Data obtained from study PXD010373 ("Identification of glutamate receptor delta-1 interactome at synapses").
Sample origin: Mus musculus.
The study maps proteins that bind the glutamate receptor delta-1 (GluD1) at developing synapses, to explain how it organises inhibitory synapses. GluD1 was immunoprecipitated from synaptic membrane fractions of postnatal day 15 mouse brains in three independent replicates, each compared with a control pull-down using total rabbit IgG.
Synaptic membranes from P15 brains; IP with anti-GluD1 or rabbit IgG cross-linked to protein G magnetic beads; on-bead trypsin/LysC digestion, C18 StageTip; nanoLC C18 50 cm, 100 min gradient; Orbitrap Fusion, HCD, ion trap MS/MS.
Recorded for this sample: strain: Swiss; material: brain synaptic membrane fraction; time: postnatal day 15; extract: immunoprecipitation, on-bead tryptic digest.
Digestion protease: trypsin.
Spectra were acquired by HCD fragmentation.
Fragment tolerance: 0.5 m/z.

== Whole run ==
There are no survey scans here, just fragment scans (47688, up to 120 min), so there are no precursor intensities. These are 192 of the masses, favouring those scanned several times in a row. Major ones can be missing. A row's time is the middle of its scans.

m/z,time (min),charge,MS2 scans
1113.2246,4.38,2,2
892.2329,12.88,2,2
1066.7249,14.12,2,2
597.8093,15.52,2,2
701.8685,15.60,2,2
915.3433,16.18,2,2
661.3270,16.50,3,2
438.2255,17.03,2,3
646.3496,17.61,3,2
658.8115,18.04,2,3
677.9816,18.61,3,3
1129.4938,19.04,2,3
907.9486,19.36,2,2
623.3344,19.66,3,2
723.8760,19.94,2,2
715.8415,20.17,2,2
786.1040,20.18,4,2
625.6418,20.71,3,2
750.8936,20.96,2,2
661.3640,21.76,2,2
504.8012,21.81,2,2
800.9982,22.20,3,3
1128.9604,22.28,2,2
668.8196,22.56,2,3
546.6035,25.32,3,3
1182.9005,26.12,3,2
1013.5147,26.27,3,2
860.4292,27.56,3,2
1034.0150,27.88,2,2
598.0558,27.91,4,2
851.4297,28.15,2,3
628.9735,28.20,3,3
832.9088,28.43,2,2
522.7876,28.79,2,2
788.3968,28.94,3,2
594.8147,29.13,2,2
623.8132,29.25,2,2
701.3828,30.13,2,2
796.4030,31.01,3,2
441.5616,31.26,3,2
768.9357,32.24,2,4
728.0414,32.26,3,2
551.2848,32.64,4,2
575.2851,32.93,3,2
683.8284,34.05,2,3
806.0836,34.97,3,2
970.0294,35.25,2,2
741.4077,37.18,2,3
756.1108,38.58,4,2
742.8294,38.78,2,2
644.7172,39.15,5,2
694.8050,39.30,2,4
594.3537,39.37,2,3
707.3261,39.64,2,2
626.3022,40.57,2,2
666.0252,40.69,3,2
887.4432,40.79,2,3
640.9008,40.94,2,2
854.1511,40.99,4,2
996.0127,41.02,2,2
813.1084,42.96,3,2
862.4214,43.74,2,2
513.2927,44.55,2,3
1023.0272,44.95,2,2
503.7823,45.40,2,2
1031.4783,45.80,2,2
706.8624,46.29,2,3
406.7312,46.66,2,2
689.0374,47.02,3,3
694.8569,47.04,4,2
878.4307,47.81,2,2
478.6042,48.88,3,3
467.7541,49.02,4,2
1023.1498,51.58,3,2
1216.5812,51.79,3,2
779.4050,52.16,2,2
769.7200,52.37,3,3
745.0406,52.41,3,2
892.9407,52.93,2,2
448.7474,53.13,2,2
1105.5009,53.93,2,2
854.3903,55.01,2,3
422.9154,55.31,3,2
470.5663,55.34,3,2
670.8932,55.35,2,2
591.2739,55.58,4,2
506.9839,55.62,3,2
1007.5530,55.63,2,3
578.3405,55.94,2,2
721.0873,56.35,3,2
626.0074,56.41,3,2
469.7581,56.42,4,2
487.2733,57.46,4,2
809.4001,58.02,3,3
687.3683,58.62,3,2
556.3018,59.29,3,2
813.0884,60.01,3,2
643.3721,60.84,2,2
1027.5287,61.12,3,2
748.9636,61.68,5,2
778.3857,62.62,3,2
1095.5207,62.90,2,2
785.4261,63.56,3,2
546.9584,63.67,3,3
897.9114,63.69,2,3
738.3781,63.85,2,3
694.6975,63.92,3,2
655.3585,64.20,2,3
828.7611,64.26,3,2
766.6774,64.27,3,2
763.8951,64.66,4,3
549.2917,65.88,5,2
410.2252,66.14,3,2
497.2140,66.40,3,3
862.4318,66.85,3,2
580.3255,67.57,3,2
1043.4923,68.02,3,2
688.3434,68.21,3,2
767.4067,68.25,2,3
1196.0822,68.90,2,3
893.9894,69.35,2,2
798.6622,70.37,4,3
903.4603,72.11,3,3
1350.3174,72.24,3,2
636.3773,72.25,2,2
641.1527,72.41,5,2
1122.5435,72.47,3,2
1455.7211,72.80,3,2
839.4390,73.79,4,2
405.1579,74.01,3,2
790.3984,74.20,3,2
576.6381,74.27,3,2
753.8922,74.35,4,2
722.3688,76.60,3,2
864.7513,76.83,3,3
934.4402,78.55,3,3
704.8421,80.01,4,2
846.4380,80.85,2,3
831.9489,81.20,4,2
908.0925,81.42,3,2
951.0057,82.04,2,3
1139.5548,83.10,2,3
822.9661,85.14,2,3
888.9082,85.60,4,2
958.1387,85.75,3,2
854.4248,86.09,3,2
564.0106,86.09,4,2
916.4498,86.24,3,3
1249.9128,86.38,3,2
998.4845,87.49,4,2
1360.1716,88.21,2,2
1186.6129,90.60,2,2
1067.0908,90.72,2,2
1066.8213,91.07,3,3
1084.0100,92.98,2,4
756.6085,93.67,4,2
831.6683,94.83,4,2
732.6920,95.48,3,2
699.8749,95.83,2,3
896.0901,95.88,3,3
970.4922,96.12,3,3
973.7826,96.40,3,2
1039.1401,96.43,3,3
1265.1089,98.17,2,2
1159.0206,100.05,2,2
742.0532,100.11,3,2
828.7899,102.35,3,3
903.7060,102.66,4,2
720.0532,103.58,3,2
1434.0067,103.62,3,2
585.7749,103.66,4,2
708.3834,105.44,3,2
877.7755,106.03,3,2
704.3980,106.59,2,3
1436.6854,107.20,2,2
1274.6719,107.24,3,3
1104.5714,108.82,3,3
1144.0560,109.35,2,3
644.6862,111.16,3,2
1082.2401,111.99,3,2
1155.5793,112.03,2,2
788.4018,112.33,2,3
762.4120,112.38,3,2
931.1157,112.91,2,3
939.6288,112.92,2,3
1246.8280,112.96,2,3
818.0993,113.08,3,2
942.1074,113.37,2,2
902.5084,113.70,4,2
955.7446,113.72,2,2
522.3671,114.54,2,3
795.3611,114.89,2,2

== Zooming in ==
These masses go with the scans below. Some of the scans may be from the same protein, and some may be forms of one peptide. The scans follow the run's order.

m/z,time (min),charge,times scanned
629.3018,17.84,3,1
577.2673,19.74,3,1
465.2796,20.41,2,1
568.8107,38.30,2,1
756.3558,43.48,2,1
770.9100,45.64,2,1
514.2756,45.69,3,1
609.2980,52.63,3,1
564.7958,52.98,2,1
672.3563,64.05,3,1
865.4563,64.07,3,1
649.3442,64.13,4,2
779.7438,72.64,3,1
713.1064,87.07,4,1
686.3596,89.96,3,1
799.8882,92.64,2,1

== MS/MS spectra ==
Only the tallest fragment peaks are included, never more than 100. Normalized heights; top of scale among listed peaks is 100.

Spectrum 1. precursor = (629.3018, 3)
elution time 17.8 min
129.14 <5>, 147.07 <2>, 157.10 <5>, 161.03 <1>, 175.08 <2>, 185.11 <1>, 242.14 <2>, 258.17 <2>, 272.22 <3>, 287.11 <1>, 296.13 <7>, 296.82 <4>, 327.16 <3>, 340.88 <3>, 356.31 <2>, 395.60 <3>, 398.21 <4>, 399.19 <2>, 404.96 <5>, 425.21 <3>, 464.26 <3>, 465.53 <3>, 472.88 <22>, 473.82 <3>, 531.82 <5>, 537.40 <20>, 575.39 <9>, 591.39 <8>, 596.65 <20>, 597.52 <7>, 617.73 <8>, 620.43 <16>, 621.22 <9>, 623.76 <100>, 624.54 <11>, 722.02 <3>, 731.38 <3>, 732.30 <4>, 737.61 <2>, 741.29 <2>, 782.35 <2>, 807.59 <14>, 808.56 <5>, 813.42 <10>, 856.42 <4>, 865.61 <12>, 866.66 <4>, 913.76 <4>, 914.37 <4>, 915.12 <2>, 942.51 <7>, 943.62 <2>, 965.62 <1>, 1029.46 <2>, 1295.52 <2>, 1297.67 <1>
First choice: RQNGIEDESHEYRPR (high, 99%)
Peak identities: {"a1": 129.14, "y1-H2O": 157.10, "y2": 272.22, "y4²⁺": 296.13, "b7-H2O²⁺": 398.21, "y7²⁺": 472.88, "y8²⁺": 537.40, "y4": 591.39, "p-H2O³⁺": 623.76, "b13²⁺": 807.59, "b7": 813.42, "y14²⁺": 865.61, "b8": 942.51, "b8 isotope": 943.62, "b9": 1029.46, "b11": 1295.52}

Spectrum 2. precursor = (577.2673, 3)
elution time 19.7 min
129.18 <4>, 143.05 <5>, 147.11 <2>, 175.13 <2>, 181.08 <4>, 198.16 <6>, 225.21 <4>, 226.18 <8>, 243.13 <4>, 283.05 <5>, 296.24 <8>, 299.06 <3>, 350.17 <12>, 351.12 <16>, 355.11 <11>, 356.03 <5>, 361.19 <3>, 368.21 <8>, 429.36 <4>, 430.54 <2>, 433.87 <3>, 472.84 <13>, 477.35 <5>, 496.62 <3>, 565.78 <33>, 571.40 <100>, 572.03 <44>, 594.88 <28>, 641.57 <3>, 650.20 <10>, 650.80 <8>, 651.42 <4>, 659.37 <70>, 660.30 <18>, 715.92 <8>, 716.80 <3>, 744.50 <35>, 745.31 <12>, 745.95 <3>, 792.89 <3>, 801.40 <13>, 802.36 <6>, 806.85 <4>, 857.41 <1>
First choice: QNGIEDESHEYRPR (high, 99%)
Peak identities: {"y1": 175.13, "b2-NH3": 226.18, "b2": 243.13, "b3-NH3": 283.05, "y4²⁺": 296.24, "y7²⁺": 472.84, "p-H2O³⁺": 571.40, "y9²⁺": 594.88, "y10-H2O²⁺": 650.20, "y10²⁺": 659.37, "y11²⁺": 715.92, "y12²⁺": 744.50, "y13²⁺": 801.40, "y6": 857.41}

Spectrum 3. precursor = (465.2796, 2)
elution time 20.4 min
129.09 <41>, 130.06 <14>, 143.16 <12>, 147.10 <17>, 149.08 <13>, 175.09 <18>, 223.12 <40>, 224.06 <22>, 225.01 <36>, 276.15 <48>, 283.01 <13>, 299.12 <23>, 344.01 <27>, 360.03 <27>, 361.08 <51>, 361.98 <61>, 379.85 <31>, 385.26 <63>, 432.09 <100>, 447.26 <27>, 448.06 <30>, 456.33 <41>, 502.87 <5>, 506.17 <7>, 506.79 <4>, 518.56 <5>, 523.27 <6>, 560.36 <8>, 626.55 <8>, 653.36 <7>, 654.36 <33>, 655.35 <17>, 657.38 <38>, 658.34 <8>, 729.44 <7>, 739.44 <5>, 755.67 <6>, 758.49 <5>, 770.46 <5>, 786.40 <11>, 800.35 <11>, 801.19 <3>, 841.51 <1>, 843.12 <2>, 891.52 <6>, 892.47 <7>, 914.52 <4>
First choice: KVAQAREK (medium, 65%); alternatively something unlisted (very low, 35%)
Peak identities: {"y1-H2O": 129.09, "y1": 147.10, "y2": 276.15, "b3": 299.12, "y3": 432.09, "p-H2O²⁺": 456.33, "b6": 654.36, "b6 isotope": 655.35}

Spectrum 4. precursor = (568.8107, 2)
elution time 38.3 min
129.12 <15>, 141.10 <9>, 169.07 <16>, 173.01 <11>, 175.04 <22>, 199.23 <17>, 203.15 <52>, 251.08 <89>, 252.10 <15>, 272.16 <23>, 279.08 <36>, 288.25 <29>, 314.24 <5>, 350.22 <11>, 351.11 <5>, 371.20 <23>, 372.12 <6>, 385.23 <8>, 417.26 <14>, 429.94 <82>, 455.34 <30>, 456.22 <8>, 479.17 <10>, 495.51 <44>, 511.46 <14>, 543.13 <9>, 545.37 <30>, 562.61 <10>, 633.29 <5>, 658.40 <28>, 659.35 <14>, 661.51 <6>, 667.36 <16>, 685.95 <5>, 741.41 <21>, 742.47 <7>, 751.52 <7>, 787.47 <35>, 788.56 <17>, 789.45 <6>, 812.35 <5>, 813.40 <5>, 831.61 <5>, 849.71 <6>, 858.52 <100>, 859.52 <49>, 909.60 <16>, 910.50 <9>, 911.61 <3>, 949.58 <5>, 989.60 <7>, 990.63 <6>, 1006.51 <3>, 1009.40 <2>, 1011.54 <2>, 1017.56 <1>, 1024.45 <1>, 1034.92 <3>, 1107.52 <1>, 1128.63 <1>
First choice: FMAELKELR (high, 99%)
Peak identities: {"y1": 175.04, "a2": 251.08, "b2": 279.08, "y2": 288.25, "b3": 350.22, "y6-H2O²⁺": 385.23, "y3": 417.26, "y7²⁺": 429.94, "b4": 479.17, "y8²⁺": 495.51, "y4": 545.37, "y5": 658.40, "y5 isotope": 659.35, "y6": 787.47, "y6 isotope": 788.56, "y7": 858.52, "y7 isotope": 859.52, "y8": 989.60}

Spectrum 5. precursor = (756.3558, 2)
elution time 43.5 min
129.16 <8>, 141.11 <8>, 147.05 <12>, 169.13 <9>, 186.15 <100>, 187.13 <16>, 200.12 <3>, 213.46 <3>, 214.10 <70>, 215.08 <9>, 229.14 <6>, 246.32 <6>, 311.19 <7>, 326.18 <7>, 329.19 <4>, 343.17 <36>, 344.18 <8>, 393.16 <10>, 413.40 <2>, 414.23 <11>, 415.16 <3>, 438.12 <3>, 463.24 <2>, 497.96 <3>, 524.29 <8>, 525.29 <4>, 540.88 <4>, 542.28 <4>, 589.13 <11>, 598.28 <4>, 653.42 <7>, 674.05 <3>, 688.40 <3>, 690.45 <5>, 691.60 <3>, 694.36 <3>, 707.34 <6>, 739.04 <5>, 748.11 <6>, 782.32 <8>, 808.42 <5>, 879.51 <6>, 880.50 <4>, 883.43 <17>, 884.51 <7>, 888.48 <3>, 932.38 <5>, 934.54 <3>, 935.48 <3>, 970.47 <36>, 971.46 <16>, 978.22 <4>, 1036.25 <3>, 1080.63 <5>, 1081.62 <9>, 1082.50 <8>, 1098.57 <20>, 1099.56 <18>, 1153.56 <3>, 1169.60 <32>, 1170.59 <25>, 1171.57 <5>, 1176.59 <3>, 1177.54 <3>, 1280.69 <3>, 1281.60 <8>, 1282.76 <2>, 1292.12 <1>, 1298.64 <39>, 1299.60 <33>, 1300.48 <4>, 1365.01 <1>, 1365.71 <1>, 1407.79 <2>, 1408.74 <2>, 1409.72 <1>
First choice: NVEAQSTEEMFVK (high, 99%)
Peak identities: {"y1-H2O": 129.16, "y1": 147.05, "a2": 186.15, "b2": 214.10, "y2-NH3": 229.14, "y2": 246.32, "b3-NH3": 326.18, "b3": 343.17, "y3": 393.16, "b4": 414.23, "b4 isotope": 415.16, "y4 or b5-H2O": 524.29, "b5": 542.28, "y5": 653.42, "y6": 782.32, "y7": 883.43, "y7 isotope": 884.51, "y8": 970.47, "y8 isotope": 971.46, "y9-H2O": 1080.63, "y9": 1098.57, "y10": 1169.60, "y10 isotope": 1170.59, "y11-H2O": 1280.69, "y11-NH3": 1281.60, "y11-NH3 isotope": 1282.76, "y11": 1298.64, "y11 isotope": 1299.60, "b12": 1365.71}

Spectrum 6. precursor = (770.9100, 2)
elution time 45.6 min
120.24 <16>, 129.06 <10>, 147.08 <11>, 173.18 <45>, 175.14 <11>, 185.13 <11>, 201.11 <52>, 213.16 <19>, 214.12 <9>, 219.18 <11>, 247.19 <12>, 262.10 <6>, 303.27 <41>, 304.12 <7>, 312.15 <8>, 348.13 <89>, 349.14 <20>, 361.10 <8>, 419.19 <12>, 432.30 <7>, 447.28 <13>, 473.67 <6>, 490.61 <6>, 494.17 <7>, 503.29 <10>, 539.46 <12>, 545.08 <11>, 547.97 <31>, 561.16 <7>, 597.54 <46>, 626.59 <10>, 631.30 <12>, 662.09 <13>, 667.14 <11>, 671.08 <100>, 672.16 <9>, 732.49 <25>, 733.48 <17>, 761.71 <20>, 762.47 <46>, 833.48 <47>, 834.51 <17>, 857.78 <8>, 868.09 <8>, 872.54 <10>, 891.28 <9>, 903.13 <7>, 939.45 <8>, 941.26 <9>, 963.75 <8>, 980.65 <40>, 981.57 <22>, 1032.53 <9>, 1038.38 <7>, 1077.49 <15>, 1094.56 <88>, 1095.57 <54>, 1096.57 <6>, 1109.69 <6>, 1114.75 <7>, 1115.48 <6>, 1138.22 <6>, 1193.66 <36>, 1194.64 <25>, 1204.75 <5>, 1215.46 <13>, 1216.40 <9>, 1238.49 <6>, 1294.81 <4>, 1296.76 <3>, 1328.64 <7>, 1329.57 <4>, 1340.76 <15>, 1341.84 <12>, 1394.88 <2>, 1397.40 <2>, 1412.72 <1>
First choice: SLFVNFTTQAERK (high, 99%)
Peak identities: {"Imm-F": 120.24, "y1-H2O": 129.06, "y1": 147.08, "a2": 173.18, "b2": 201.11, "y2": 303.27, "b3": 348.13, "y3": 432.30, "b4": 447.28, "y4": 503.29, "y9²⁺": 547.97, "y10²⁺": 597.54, "y5": 631.30, "y11-H2O²⁺": 662.09, "y11²⁺": 671.08, "y6": 732.49, "y7": 833.48, "y7 isotope": 834.51, "y8": 980.65, "y8 isotope": 981.57, "y9-NH3": 1077.49, "y9": 1094.56, "y9 isotope": 1095.57, "b10": 1109.69, "y10": 1193.66, "y10 isotope": 1194.64, "b11": 1238.49, "y11": 1340.76, "y11 isotope": 1341.84, "b12": 1394.88}

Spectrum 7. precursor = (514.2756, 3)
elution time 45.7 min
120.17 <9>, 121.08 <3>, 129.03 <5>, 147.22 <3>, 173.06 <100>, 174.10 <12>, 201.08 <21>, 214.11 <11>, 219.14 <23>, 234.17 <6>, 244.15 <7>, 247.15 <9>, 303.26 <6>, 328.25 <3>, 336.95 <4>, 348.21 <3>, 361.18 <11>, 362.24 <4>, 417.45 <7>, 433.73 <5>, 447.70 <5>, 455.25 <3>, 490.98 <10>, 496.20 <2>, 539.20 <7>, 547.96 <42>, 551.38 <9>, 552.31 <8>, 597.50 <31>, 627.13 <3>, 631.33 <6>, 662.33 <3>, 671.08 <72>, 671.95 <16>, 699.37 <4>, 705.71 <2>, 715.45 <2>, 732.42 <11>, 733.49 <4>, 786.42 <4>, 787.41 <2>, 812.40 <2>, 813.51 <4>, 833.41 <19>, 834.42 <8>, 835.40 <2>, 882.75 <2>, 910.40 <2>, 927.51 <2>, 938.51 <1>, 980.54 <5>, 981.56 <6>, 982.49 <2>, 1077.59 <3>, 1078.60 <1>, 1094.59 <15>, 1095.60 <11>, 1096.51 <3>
Same neutral mass as scan 6, in a different charge state and at about the same time. The peaks in common include scan 6's y5, y6, y7, y8, y9, y9²⁺, y10²⁺ and y11²⁺.
First choice: SLFVNFTTQAERK (high, 99%)
Peak identities: {"Imm-F": 120.17, "y1-H2O": 129.03, "y1": 147.22, "a2": 173.06, "b2": 201.08, "y2": 303.26, "b3": 348.21, "y7²⁺": 417.45, "y8²⁺": 490.98, "y9²⁺": 547.96, "y10²⁺": 597.50, "y5": 631.33, "y11²⁺": 671.08, "y6": 732.42, "y6 isotope": 733.49, "y7": 833.41, "y7 isotope": 834.42, "b8": 910.40, "y8": 980.54, "y9-NH3": 1077.59, "y9-NH3 isotope": 1078.60, "y9": 1094.59, "y9 isotope": 1095.60}

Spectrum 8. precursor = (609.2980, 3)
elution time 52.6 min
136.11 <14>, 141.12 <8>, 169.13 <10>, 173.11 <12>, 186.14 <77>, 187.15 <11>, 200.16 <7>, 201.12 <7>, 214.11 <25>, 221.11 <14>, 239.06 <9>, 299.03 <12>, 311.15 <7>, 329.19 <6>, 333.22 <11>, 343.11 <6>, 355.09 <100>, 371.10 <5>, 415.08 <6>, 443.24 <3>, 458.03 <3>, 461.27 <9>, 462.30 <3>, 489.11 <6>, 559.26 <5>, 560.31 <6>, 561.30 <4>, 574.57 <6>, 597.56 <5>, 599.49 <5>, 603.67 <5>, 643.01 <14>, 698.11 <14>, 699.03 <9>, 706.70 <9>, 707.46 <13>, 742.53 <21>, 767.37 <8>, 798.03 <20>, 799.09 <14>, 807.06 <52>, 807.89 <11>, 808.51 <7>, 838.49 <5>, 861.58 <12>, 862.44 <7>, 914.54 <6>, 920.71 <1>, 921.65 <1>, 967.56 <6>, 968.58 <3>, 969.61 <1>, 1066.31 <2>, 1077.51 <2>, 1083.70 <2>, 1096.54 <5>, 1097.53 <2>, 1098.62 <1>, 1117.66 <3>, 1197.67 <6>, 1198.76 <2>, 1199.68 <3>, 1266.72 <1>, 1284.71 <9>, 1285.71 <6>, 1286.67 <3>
Compared with scan 5, the neutral mass is about 314.18 Da heavier. Shared peaks include that scan's b2 and b3. Moved by the same mass: that scan's y1 to 461.27 (y3 here), y3 to 707.46 (y5 here), y5 to 967.56 (y7 here), y6 to 1096.54 (y8 here), y7 to 1197.67 (y9 here).
First choice: NVEAQSTEEMFVKWK (high, 99%)
Peak identities: {"a2": 186.14, "b2": 214.11, "y2": 333.22, "b3": 343.11, "y3-H2O": 443.24, "y3": 461.27, "y3 isotope": 462.30, "y9²⁺": 599.49, "y10²⁺": 643.01, "y11-H2O²⁺": 698.11, "y11²⁺": 706.70, "y5": 707.46, "y12²⁺": 742.53, "y13-H2O²⁺": 798.03, "y13²⁺": 807.06, "y6": 838.49, "y7": 967.56, "y7 isotope": 968.58, "y8": 1096.54, "y8 isotope": 1097.53, "y9": 1197.67, "y9 isotope": 1198.76, "y10": 1284.71, "y10 isotope": 1285.71}

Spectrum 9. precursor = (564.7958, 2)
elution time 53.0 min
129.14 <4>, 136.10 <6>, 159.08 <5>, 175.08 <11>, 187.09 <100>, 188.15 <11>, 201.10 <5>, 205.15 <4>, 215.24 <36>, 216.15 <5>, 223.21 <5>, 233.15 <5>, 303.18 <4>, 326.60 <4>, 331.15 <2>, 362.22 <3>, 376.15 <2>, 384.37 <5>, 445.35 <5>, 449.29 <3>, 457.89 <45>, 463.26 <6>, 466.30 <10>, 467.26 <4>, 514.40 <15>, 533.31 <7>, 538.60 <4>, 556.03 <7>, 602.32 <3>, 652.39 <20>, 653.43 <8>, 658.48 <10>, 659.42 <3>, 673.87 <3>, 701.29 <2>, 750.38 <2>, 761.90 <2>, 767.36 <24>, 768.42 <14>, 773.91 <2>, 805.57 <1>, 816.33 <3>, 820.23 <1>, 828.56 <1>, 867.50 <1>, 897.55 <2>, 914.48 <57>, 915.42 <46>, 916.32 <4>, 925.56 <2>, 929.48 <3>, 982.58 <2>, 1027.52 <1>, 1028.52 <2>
First choice: TLFDWYKR (high, 99%)
Peak identities: {"Imm-Y": 136.10, "Imm-W": 159.08, "y1": 175.08, "a2": 187.09, "b2": 215.24, "y2": 303.18, "b3": 362.22, "y5²⁺": 384.37, "y6²⁺": 457.89, "y3": 466.30, "y3 isotope": 467.26, "y7²⁺": 514.40, "y4": 652.39, "y4 isotope": 653.43, "y5-NH3": 750.38, "y5": 767.36, "y5 isotope": 768.42, "y6": 914.48, "y7": 1027.52}

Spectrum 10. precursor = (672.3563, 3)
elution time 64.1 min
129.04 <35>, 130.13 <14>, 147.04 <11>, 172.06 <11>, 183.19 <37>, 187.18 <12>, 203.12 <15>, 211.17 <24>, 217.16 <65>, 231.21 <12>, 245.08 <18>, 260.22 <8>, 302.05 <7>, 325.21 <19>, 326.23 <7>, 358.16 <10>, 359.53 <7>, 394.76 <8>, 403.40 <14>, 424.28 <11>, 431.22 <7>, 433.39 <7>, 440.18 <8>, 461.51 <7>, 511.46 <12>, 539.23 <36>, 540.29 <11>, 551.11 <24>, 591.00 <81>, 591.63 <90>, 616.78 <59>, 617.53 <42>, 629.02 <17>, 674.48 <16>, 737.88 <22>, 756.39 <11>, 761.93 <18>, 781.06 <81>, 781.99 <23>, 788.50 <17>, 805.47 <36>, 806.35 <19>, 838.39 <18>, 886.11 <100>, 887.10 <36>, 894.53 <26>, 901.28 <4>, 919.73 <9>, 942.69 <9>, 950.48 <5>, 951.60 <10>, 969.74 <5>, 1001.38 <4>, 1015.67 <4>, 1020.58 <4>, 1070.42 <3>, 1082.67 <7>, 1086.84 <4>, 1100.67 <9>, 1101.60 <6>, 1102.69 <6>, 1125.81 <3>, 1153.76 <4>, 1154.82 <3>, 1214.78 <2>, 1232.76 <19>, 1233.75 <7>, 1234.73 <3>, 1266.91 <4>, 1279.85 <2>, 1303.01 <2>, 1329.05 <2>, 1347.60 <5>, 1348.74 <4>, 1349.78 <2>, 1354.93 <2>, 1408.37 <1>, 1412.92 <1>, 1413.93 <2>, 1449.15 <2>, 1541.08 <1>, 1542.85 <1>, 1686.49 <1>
First choice: MLPINVDPDSKPGEYVLK (high, 99%)
Peak identities: {"y1-H2O": 129.04, "y1": 147.04, "a2": 217.16, "b2": 245.08, "y2": 260.22, "y3": 359.53, "y7²⁺": 403.40, "y16³⁺": 591.00, "y11²⁺": 616.78, "y17³⁺": 629.02, "y14²⁺": 781.06, "y7-NH3": 788.50, "y7": 805.47, "y7 isotope": 806.35, "y16²⁺": 886.11, "y17²⁺": 942.69, "y9": 1020.58, "b10": 1082.67, "y11-H2O": 1214.78, "y11": 1232.76, "y11 isotope": 1233.75, "y12": 1347.60, "y12 isotope": 1348.74}

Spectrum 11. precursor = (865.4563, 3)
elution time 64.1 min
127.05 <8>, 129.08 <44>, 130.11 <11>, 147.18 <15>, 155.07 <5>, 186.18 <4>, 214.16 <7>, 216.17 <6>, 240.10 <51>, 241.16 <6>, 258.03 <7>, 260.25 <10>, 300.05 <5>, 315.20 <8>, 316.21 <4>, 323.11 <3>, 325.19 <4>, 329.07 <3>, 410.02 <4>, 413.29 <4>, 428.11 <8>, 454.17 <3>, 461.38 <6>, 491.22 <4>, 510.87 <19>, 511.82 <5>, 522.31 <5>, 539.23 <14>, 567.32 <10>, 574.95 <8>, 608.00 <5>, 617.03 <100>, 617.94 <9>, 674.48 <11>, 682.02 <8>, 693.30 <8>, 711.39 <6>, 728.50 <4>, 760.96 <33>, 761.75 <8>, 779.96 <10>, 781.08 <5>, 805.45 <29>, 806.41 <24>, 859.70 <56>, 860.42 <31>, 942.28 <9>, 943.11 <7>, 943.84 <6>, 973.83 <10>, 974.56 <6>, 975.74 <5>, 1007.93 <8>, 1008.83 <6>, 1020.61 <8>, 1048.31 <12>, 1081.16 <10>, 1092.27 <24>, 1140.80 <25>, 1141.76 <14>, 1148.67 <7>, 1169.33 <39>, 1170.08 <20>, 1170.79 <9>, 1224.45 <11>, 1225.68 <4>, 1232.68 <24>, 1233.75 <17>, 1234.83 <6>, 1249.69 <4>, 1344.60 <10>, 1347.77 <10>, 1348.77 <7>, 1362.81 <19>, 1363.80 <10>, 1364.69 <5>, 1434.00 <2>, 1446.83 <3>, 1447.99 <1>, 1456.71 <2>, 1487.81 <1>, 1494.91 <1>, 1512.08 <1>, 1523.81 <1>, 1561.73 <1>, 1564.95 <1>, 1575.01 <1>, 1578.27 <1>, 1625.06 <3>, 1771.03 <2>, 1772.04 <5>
Relative to scan 10, the neutral mass is about 579.30 Da heavier. Shared peaks include that scan's y1, y2, y7, y9, y11, y11²⁺ and y12.
First choice: EKGPPAMLPINVDPDSKPGEYVLK (high, 99%)
Peak identities: {"y1-H2O": 129.08, "y1": 147.18, "b2-H2O": 240.10, "y2": 260.25, "b3": 315.20, "b9²⁺": 461.38, "b5-H2O": 491.22, "y9²⁺": 510.87, "y4": 522.31, "b11²⁺": 574.95, "y11²⁺": 617.03, "y12²⁺": 674.48, "b13²⁺": 682.02, "b7-H2O": 693.30, "b7": 711.39, "y21³⁺": 760.96, "y7": 805.45, "p-H2O³⁺": 859.70, "y18²⁺": 1007.93, "y9": 1020.61, "y20²⁺": 1092.27, "y21²⁺": 1140.80, "b11": 1148.67, "y22²⁺": 1169.33, "y23-H2O²⁺ or b23²⁺": 1224.45, "y11": 1232.68, "y11 isotope": 1233.75, "y12": 1347.77, "y12 isotope": 1348.77, "b13": 1362.81, "b13 isotope": 1363.80, "y13": 1446.83, "y13 isotope": 1447.99, "y16": 1771.03, "b17-H2O": 1772.04}

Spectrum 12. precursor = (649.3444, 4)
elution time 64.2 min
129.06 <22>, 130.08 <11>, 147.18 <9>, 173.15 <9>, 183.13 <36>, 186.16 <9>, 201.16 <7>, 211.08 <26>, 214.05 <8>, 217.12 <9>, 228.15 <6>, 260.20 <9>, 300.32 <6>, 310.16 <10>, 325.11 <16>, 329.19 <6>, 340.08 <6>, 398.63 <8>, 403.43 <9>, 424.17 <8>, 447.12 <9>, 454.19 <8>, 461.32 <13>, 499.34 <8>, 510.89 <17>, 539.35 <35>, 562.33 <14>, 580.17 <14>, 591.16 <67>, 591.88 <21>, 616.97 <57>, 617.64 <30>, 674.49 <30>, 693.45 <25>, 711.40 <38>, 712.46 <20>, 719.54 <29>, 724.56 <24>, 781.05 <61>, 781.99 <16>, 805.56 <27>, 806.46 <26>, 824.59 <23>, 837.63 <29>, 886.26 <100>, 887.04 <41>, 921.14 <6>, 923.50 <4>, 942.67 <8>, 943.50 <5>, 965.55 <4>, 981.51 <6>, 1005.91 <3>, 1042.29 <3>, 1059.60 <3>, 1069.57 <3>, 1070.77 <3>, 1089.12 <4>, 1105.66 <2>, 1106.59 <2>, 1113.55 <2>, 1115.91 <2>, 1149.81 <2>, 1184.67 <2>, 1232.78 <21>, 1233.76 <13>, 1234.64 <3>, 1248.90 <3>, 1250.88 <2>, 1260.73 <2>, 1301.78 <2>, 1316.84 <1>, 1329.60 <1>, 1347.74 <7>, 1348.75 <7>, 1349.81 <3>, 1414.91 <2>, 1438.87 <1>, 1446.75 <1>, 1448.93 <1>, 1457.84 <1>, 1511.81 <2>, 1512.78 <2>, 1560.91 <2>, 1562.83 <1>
The same neutral mass as scan 11, in a different charge state and at about the same time. The peaks in common include scan 11's y2, y7, y9²⁺, y11, y11²⁺, y12, y12²⁺ and y13.
First choice: EKGPPAMLPINVDPDSKPGEYVLK (high, 99%)
Peak identities: {"y1": 147.18, "y2": 260.20, "y7²⁺": 403.43, "b9²⁺": 461.32, "y9²⁺": 510.89, "b6-H2O": 562.33, "b6": 580.17, "y16³⁺": 591.16, "y11²⁺": 616.97, "y12²⁺": 674.49, "b7-H2O": 693.45, "b7": 711.40, "b7 isotope": 712.46, "y14²⁺": 781.05, "y7": 805.56, "b8": 824.59, "y15²⁺": 837.63, "y16²⁺": 886.26, "y17²⁺": 942.67, "y11": 1232.78, "y11 isotope": 1233.76, "y12": 1347.74, "y12 isotope": 1348.75, "y13": 1446.75, "y14": 1560.91}

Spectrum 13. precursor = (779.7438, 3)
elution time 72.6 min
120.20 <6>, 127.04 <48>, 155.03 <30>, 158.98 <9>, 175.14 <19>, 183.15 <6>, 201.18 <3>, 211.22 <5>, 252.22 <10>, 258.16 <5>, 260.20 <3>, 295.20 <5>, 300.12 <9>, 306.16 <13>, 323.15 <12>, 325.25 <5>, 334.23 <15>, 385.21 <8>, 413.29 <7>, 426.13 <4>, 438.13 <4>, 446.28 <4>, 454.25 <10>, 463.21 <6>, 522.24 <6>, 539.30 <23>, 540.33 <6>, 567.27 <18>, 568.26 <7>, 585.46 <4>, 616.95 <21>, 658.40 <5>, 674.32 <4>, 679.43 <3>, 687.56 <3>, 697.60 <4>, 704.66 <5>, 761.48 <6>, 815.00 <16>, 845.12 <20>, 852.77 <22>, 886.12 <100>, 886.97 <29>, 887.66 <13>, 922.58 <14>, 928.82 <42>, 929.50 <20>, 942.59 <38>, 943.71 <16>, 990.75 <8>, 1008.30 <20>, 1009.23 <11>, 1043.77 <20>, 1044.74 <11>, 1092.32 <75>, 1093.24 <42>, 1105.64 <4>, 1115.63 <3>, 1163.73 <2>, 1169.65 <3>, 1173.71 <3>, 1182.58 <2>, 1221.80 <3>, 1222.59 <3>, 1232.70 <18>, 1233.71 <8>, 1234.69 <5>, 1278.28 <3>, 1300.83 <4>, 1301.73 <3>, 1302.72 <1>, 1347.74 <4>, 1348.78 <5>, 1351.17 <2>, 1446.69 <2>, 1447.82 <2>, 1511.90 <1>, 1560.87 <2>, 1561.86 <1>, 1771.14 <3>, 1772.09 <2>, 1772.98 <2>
Against scan 11, the neutral mass is about 257.14 Da lighter. The peaks in common include scan 11's y4, y11, y11²⁺, y12, y12²⁺, y13, y18²⁺ and y20²⁺. Moved by the same mass: scan 11's b7 to 454.25 (b5 here), b13 to 1105.64 (b11 here).
First choice: GPPAMLPINVDPDSKPGEYVLK (high, 99%)
Peak identities: {"a2": 127.04, "b2": 155.03, "b3": 252.22, "y2": 260.20, "a4": 295.20, "b4": 323.15, "b5": 454.25, "y4": 522.24, "a6": 539.30, "b6": 567.27, "y11²⁺": 616.95, "y12²⁺": 674.32, "y16²⁺": 886.12, "y17²⁺": 942.59, "y18²⁺": 1008.30, "y19²⁺": 1043.77, "y20²⁺": 1092.32, "b11": 1105.64, "y11": 1232.70, "y11 isotope": 1233.71, "y12": 1347.74, "y13": 1446.69, "y13 isotope": 1447.82, "y14": 1560.87, "y14 isotope": 1561.86}

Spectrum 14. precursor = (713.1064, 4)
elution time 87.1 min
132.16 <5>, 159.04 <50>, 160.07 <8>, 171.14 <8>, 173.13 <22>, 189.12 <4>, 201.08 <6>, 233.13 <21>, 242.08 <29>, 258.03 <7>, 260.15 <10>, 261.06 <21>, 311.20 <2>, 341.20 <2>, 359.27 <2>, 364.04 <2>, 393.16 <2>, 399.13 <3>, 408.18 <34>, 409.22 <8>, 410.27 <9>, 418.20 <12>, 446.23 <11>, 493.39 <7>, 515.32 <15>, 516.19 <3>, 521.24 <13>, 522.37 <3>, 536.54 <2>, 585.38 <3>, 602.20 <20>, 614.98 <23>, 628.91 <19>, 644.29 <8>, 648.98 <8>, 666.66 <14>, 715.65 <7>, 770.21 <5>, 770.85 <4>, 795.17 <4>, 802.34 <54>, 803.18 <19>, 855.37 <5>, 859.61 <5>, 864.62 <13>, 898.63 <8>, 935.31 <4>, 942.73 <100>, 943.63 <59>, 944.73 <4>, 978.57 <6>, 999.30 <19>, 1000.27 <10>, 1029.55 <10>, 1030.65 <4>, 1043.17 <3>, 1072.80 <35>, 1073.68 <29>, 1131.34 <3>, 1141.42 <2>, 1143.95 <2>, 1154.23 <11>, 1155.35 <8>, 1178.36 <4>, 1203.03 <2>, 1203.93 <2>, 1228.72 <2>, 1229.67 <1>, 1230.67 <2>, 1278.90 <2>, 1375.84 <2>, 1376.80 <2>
First choice: STAWPYFLPMLNRQDPFTVHMAAR (high, 99%)
Peak identities: {"Imm-W": 159.04, "b2-H2O": 171.14, "b2": 189.12, "b3-H2O": 242.08, "b3": 260.15, "a4": 418.20, "b4": 446.23, "y5": 585.38, "y16³⁺": 628.91, "y17³⁺": 666.66, "y20³⁺": 802.34, "y16²⁺": 942.73, "y17²⁺": 999.30, "y9": 1029.55, "y9 isotope": 1030.65, "y18²⁺": 1072.80, "y19²⁺": 1154.23}

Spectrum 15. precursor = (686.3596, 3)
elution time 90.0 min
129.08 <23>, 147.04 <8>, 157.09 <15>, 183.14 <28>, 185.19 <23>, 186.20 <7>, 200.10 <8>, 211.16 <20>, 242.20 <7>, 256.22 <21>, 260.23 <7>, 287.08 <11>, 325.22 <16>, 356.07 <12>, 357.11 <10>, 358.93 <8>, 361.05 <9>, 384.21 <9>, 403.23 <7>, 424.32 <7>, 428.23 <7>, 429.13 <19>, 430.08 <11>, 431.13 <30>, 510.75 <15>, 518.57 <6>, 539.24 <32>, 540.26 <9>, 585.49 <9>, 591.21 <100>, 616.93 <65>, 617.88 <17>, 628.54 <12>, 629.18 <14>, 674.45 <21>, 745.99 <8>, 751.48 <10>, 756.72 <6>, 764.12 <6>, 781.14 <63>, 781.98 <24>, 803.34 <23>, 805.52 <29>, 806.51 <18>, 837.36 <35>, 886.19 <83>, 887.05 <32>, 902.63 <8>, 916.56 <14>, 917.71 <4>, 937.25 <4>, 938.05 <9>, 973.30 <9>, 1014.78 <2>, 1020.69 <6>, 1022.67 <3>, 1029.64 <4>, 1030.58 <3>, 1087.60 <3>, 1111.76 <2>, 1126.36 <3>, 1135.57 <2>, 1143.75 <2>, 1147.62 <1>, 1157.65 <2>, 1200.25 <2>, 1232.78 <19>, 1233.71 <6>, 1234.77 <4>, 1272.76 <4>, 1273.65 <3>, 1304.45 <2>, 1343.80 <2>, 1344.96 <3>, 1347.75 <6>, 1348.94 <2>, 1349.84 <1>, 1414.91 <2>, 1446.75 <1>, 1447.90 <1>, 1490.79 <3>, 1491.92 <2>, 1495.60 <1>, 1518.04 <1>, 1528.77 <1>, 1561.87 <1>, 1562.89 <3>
Against scan 10, this peptide measures about 42.01 Da heavier. Recurring here: scan 10's y7²⁺, y9, y11, y11²⁺, y12, y14²⁺, y16²⁺ and y16³⁺. Moved by the same mass: that scan's b2 to 287.08.
First choice: [+42.0106]-MLPINVDPDSKPGEYVLK (high, 99%)
Peak identities: {"y1-H2O": 129.08, "y1": 147.04, "y2-H2O": 242.20, "y2": 260.23, "b2": 287.08, "a3 or b6²⁺": 356.07, "b3": 384.21, "y7²⁺": 403.23, "y16³⁺": 591.21, "y11²⁺": 616.93, "y12²⁺": 674.45, "y14²⁺": 781.14, "y7": 805.52, "y7 isotope": 806.51, "y15²⁺": 837.36, "y16²⁺": 886.19, "y8-NH3": 916.56, "y8-NH3 isotope": 917.71, "y9": 1020.69, "y10": 1135.57, "y11": 1232.78, "y11 isotope": 1233.71, "y12": 1347.75, "y12 isotope": 1348.94, "y13": 1446.75, "y13 isotope": 1447.90}

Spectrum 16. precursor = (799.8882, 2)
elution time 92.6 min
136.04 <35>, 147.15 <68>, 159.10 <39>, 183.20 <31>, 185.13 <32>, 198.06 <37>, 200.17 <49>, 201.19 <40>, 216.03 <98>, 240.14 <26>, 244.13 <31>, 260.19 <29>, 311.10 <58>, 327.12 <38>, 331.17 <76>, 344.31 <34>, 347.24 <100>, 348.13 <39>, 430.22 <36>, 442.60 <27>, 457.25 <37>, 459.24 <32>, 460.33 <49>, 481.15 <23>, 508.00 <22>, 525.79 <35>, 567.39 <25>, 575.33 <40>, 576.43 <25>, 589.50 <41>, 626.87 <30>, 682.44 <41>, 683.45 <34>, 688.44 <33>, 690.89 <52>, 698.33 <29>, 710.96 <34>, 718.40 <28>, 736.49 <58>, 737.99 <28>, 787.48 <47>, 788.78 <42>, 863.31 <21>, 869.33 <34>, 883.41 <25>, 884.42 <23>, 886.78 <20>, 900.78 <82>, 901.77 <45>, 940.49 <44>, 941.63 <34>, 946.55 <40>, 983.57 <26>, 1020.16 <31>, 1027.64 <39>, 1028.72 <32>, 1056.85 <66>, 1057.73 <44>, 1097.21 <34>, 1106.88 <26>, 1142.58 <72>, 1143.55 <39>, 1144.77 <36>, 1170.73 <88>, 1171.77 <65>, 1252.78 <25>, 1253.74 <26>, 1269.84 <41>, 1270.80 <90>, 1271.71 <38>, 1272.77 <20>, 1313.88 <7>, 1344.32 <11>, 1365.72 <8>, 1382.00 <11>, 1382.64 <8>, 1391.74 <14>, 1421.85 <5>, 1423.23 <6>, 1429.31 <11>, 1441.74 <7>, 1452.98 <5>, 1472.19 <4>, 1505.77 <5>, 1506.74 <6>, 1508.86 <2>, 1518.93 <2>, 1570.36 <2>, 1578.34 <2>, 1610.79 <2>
First choice: [+42.0106]-ASQQDSGFFEISIK (high, 99%)
Peak identities: {"y1": 147.15, "b2-H2O": 183.20, "y2": 260.19, "b3-H2O": 311.10, "y3": 347.24, "y7²⁺": 442.60, "b4": 457.25, "y4": 460.33, "y5": 589.50, "b7-H2O": 698.33, "y6-H2O": 718.40, "y6": 736.49, "b8": 863.31, "y7": 883.41, "y8": 940.49, "y9": 1027.64, "y9 isotope": 1028.72, "y10": 1142.58, "y10 isotope": 1143.55, "b11 or y11-H2O": 1252.78, "y11": 1270.80, "y11 isotope": 1271.71}

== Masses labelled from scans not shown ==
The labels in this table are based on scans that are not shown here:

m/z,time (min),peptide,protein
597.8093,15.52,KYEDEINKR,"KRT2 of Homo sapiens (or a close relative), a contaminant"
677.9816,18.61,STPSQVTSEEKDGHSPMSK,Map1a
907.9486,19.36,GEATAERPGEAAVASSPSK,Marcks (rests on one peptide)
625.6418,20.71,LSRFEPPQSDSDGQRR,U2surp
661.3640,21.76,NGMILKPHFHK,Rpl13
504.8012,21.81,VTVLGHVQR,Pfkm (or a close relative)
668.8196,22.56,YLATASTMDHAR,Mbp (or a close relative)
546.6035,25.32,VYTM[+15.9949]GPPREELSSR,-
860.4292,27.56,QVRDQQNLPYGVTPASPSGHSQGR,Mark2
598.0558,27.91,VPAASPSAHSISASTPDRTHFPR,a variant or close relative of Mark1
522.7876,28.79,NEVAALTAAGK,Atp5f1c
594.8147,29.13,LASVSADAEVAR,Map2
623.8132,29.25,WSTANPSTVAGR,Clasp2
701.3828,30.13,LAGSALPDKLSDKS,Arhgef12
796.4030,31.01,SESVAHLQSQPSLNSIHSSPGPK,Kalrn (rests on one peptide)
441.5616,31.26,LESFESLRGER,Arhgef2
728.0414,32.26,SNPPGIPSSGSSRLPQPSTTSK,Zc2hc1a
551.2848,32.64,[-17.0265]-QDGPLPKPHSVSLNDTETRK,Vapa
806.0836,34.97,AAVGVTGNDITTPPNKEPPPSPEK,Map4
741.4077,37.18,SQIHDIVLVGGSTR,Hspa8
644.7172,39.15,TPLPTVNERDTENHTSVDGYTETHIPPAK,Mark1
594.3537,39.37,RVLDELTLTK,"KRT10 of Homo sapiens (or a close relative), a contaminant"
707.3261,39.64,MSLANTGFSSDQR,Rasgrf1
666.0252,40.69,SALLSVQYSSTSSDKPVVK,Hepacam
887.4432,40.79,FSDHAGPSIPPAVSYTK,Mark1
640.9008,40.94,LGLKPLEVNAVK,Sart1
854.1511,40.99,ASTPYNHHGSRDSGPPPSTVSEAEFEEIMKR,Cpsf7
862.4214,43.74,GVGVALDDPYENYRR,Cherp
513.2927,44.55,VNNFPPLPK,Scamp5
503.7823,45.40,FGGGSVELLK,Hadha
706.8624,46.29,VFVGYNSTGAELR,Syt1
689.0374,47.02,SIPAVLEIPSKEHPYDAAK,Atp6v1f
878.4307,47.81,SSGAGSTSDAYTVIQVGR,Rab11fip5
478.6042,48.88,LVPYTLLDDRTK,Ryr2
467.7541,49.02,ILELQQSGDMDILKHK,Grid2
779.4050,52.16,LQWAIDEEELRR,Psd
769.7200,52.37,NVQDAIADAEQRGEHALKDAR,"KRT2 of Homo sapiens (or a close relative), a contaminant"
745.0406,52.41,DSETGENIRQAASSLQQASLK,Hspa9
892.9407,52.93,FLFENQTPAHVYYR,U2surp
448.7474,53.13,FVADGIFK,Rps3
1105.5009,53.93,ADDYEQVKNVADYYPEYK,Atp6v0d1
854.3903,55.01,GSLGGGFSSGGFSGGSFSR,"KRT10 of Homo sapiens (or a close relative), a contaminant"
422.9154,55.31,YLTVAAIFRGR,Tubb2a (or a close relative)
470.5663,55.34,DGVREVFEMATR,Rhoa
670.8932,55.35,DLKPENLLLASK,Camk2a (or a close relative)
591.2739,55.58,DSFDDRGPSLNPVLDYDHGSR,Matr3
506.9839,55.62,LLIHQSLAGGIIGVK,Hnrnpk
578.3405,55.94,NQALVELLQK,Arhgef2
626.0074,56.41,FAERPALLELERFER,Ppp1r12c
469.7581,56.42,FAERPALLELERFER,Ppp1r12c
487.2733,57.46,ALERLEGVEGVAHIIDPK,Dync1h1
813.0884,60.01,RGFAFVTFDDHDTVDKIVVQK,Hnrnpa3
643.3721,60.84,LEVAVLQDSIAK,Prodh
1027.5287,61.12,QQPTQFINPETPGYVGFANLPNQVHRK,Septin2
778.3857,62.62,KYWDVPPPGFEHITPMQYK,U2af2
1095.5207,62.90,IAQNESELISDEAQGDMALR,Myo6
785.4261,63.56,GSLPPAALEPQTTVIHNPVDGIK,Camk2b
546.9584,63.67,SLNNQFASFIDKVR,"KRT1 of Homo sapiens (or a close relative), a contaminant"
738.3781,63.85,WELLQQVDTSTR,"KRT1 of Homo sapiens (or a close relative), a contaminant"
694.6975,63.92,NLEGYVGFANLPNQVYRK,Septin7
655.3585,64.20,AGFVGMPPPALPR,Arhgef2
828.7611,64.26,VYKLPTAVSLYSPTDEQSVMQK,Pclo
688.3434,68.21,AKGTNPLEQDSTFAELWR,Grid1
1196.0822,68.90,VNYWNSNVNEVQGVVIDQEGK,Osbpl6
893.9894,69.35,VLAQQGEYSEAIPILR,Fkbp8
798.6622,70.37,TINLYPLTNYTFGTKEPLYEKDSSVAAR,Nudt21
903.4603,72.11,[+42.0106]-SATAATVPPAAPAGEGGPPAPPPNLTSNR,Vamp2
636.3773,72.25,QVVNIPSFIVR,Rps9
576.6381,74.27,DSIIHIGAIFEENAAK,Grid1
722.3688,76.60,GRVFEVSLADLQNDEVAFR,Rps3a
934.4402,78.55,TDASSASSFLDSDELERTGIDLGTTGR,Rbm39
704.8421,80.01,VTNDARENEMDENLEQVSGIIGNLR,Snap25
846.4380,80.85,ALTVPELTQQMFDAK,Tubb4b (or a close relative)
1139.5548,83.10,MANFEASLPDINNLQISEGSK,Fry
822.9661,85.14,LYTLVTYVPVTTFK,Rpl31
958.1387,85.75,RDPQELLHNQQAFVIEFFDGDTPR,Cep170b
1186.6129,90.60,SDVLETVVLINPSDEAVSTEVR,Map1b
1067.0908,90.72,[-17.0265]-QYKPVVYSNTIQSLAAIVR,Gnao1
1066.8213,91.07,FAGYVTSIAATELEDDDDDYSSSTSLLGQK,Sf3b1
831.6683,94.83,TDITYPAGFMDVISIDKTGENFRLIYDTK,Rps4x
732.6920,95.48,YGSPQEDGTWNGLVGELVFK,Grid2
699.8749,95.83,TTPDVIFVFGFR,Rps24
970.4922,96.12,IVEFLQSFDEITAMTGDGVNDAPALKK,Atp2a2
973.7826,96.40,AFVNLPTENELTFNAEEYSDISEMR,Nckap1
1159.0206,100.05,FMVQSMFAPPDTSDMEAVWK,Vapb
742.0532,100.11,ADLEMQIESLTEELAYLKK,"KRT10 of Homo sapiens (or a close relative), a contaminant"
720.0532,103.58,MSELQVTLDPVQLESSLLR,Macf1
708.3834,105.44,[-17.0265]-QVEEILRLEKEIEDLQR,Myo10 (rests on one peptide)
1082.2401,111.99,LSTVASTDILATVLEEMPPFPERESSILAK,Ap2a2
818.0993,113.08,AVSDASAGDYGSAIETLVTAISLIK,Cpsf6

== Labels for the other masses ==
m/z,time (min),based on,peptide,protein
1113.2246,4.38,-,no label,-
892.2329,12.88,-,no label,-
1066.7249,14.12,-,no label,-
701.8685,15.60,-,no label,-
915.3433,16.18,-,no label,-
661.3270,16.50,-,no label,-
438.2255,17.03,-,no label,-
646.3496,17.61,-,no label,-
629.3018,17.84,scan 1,RQNGIEDESHEYRPR,Fry
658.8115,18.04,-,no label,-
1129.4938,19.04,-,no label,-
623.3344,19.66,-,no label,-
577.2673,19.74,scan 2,QNGIEDESHEYRPR,Fry
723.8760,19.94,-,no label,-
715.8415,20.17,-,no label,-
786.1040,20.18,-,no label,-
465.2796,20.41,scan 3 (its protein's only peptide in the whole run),KVAQAREK (uncertain),"Adra2c, if the peptide is right (rests on one peptide)"
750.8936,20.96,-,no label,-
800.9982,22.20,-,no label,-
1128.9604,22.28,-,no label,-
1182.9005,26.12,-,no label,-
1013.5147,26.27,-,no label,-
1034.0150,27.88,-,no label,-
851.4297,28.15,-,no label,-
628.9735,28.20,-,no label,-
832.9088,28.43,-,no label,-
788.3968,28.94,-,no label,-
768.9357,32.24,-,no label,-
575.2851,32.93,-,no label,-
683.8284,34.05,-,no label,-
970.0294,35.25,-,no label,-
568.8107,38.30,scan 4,FMAELKELR,Fry
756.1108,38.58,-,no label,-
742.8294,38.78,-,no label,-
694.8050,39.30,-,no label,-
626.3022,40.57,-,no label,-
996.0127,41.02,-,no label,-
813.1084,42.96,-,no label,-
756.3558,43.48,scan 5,NVEAQSTEEMFVK,Cd47
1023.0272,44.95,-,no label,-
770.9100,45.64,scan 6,SLFVNFTTQAERK,Fry
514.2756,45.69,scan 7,SLFVNFTTQAERK,Fry
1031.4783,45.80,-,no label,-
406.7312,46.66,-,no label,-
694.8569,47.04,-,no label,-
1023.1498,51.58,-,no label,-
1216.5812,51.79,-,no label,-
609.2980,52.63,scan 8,NVEAQSTEEMFVKWK,Cd47
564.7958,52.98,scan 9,TLFDWYKR,Fry
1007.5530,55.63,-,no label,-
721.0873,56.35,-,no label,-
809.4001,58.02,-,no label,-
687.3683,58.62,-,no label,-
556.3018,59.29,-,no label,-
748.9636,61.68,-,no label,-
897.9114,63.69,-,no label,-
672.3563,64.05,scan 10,MLPINVDPDSKPGEYVLK,Fry
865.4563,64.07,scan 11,EKGPPAMLPINVDPDSKPGEYVLK,Fry
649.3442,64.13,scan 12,EKGPPAMLPINVDPDSKPGEYVLK,Fry
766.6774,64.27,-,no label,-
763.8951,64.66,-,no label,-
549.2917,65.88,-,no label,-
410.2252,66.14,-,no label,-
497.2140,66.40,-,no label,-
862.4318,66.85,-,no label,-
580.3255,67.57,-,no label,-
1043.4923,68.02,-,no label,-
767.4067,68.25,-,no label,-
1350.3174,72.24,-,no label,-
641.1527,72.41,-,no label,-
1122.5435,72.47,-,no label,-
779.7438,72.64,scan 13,GPPAMLPINVDPDSKPGEYVLK,Fry
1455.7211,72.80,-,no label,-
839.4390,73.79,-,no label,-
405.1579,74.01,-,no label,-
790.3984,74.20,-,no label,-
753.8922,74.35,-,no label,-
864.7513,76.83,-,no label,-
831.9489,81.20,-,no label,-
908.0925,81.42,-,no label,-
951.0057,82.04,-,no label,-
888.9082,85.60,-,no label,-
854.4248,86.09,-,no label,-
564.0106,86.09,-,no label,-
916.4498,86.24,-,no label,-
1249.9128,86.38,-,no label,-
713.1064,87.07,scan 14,STAWPYFLPMLNRQDPFTVHMAAR,Atp6v1h
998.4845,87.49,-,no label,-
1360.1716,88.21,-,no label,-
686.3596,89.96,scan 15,[+42.0106]-MLPINVDPDSKPGEYVLK,Fry
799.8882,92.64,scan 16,[+42.0106]-ASQQDSGFFEISIK,Fry
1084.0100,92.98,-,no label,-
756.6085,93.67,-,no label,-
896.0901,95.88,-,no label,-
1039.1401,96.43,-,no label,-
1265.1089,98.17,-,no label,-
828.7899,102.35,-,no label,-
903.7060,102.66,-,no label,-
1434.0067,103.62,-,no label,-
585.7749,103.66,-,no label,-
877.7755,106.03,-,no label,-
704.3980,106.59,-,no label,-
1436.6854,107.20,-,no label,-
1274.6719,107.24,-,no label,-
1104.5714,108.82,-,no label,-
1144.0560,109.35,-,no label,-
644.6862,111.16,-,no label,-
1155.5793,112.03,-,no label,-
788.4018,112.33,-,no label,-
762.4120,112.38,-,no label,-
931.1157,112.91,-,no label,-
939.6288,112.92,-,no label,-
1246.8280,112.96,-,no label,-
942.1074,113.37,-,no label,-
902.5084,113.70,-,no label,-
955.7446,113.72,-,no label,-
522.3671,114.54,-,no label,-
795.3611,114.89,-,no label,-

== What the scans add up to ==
- Scans 1, 2, 4, 6, 7, 9, 10, 11, 12, 13, 15 and 16: 9 peptides of Protein furry homolog (Fry, E9Q8I9). These scans cover residues 2-15, 45-81, 127-148 and 247-255 of its 3020 residues.
- Scans 5 and 8: 2 peptides of Leukocyte surface antigen CD47 (Cd47, A0A2R8W6P0). These scans cover residues 45-59 of its 342 residues.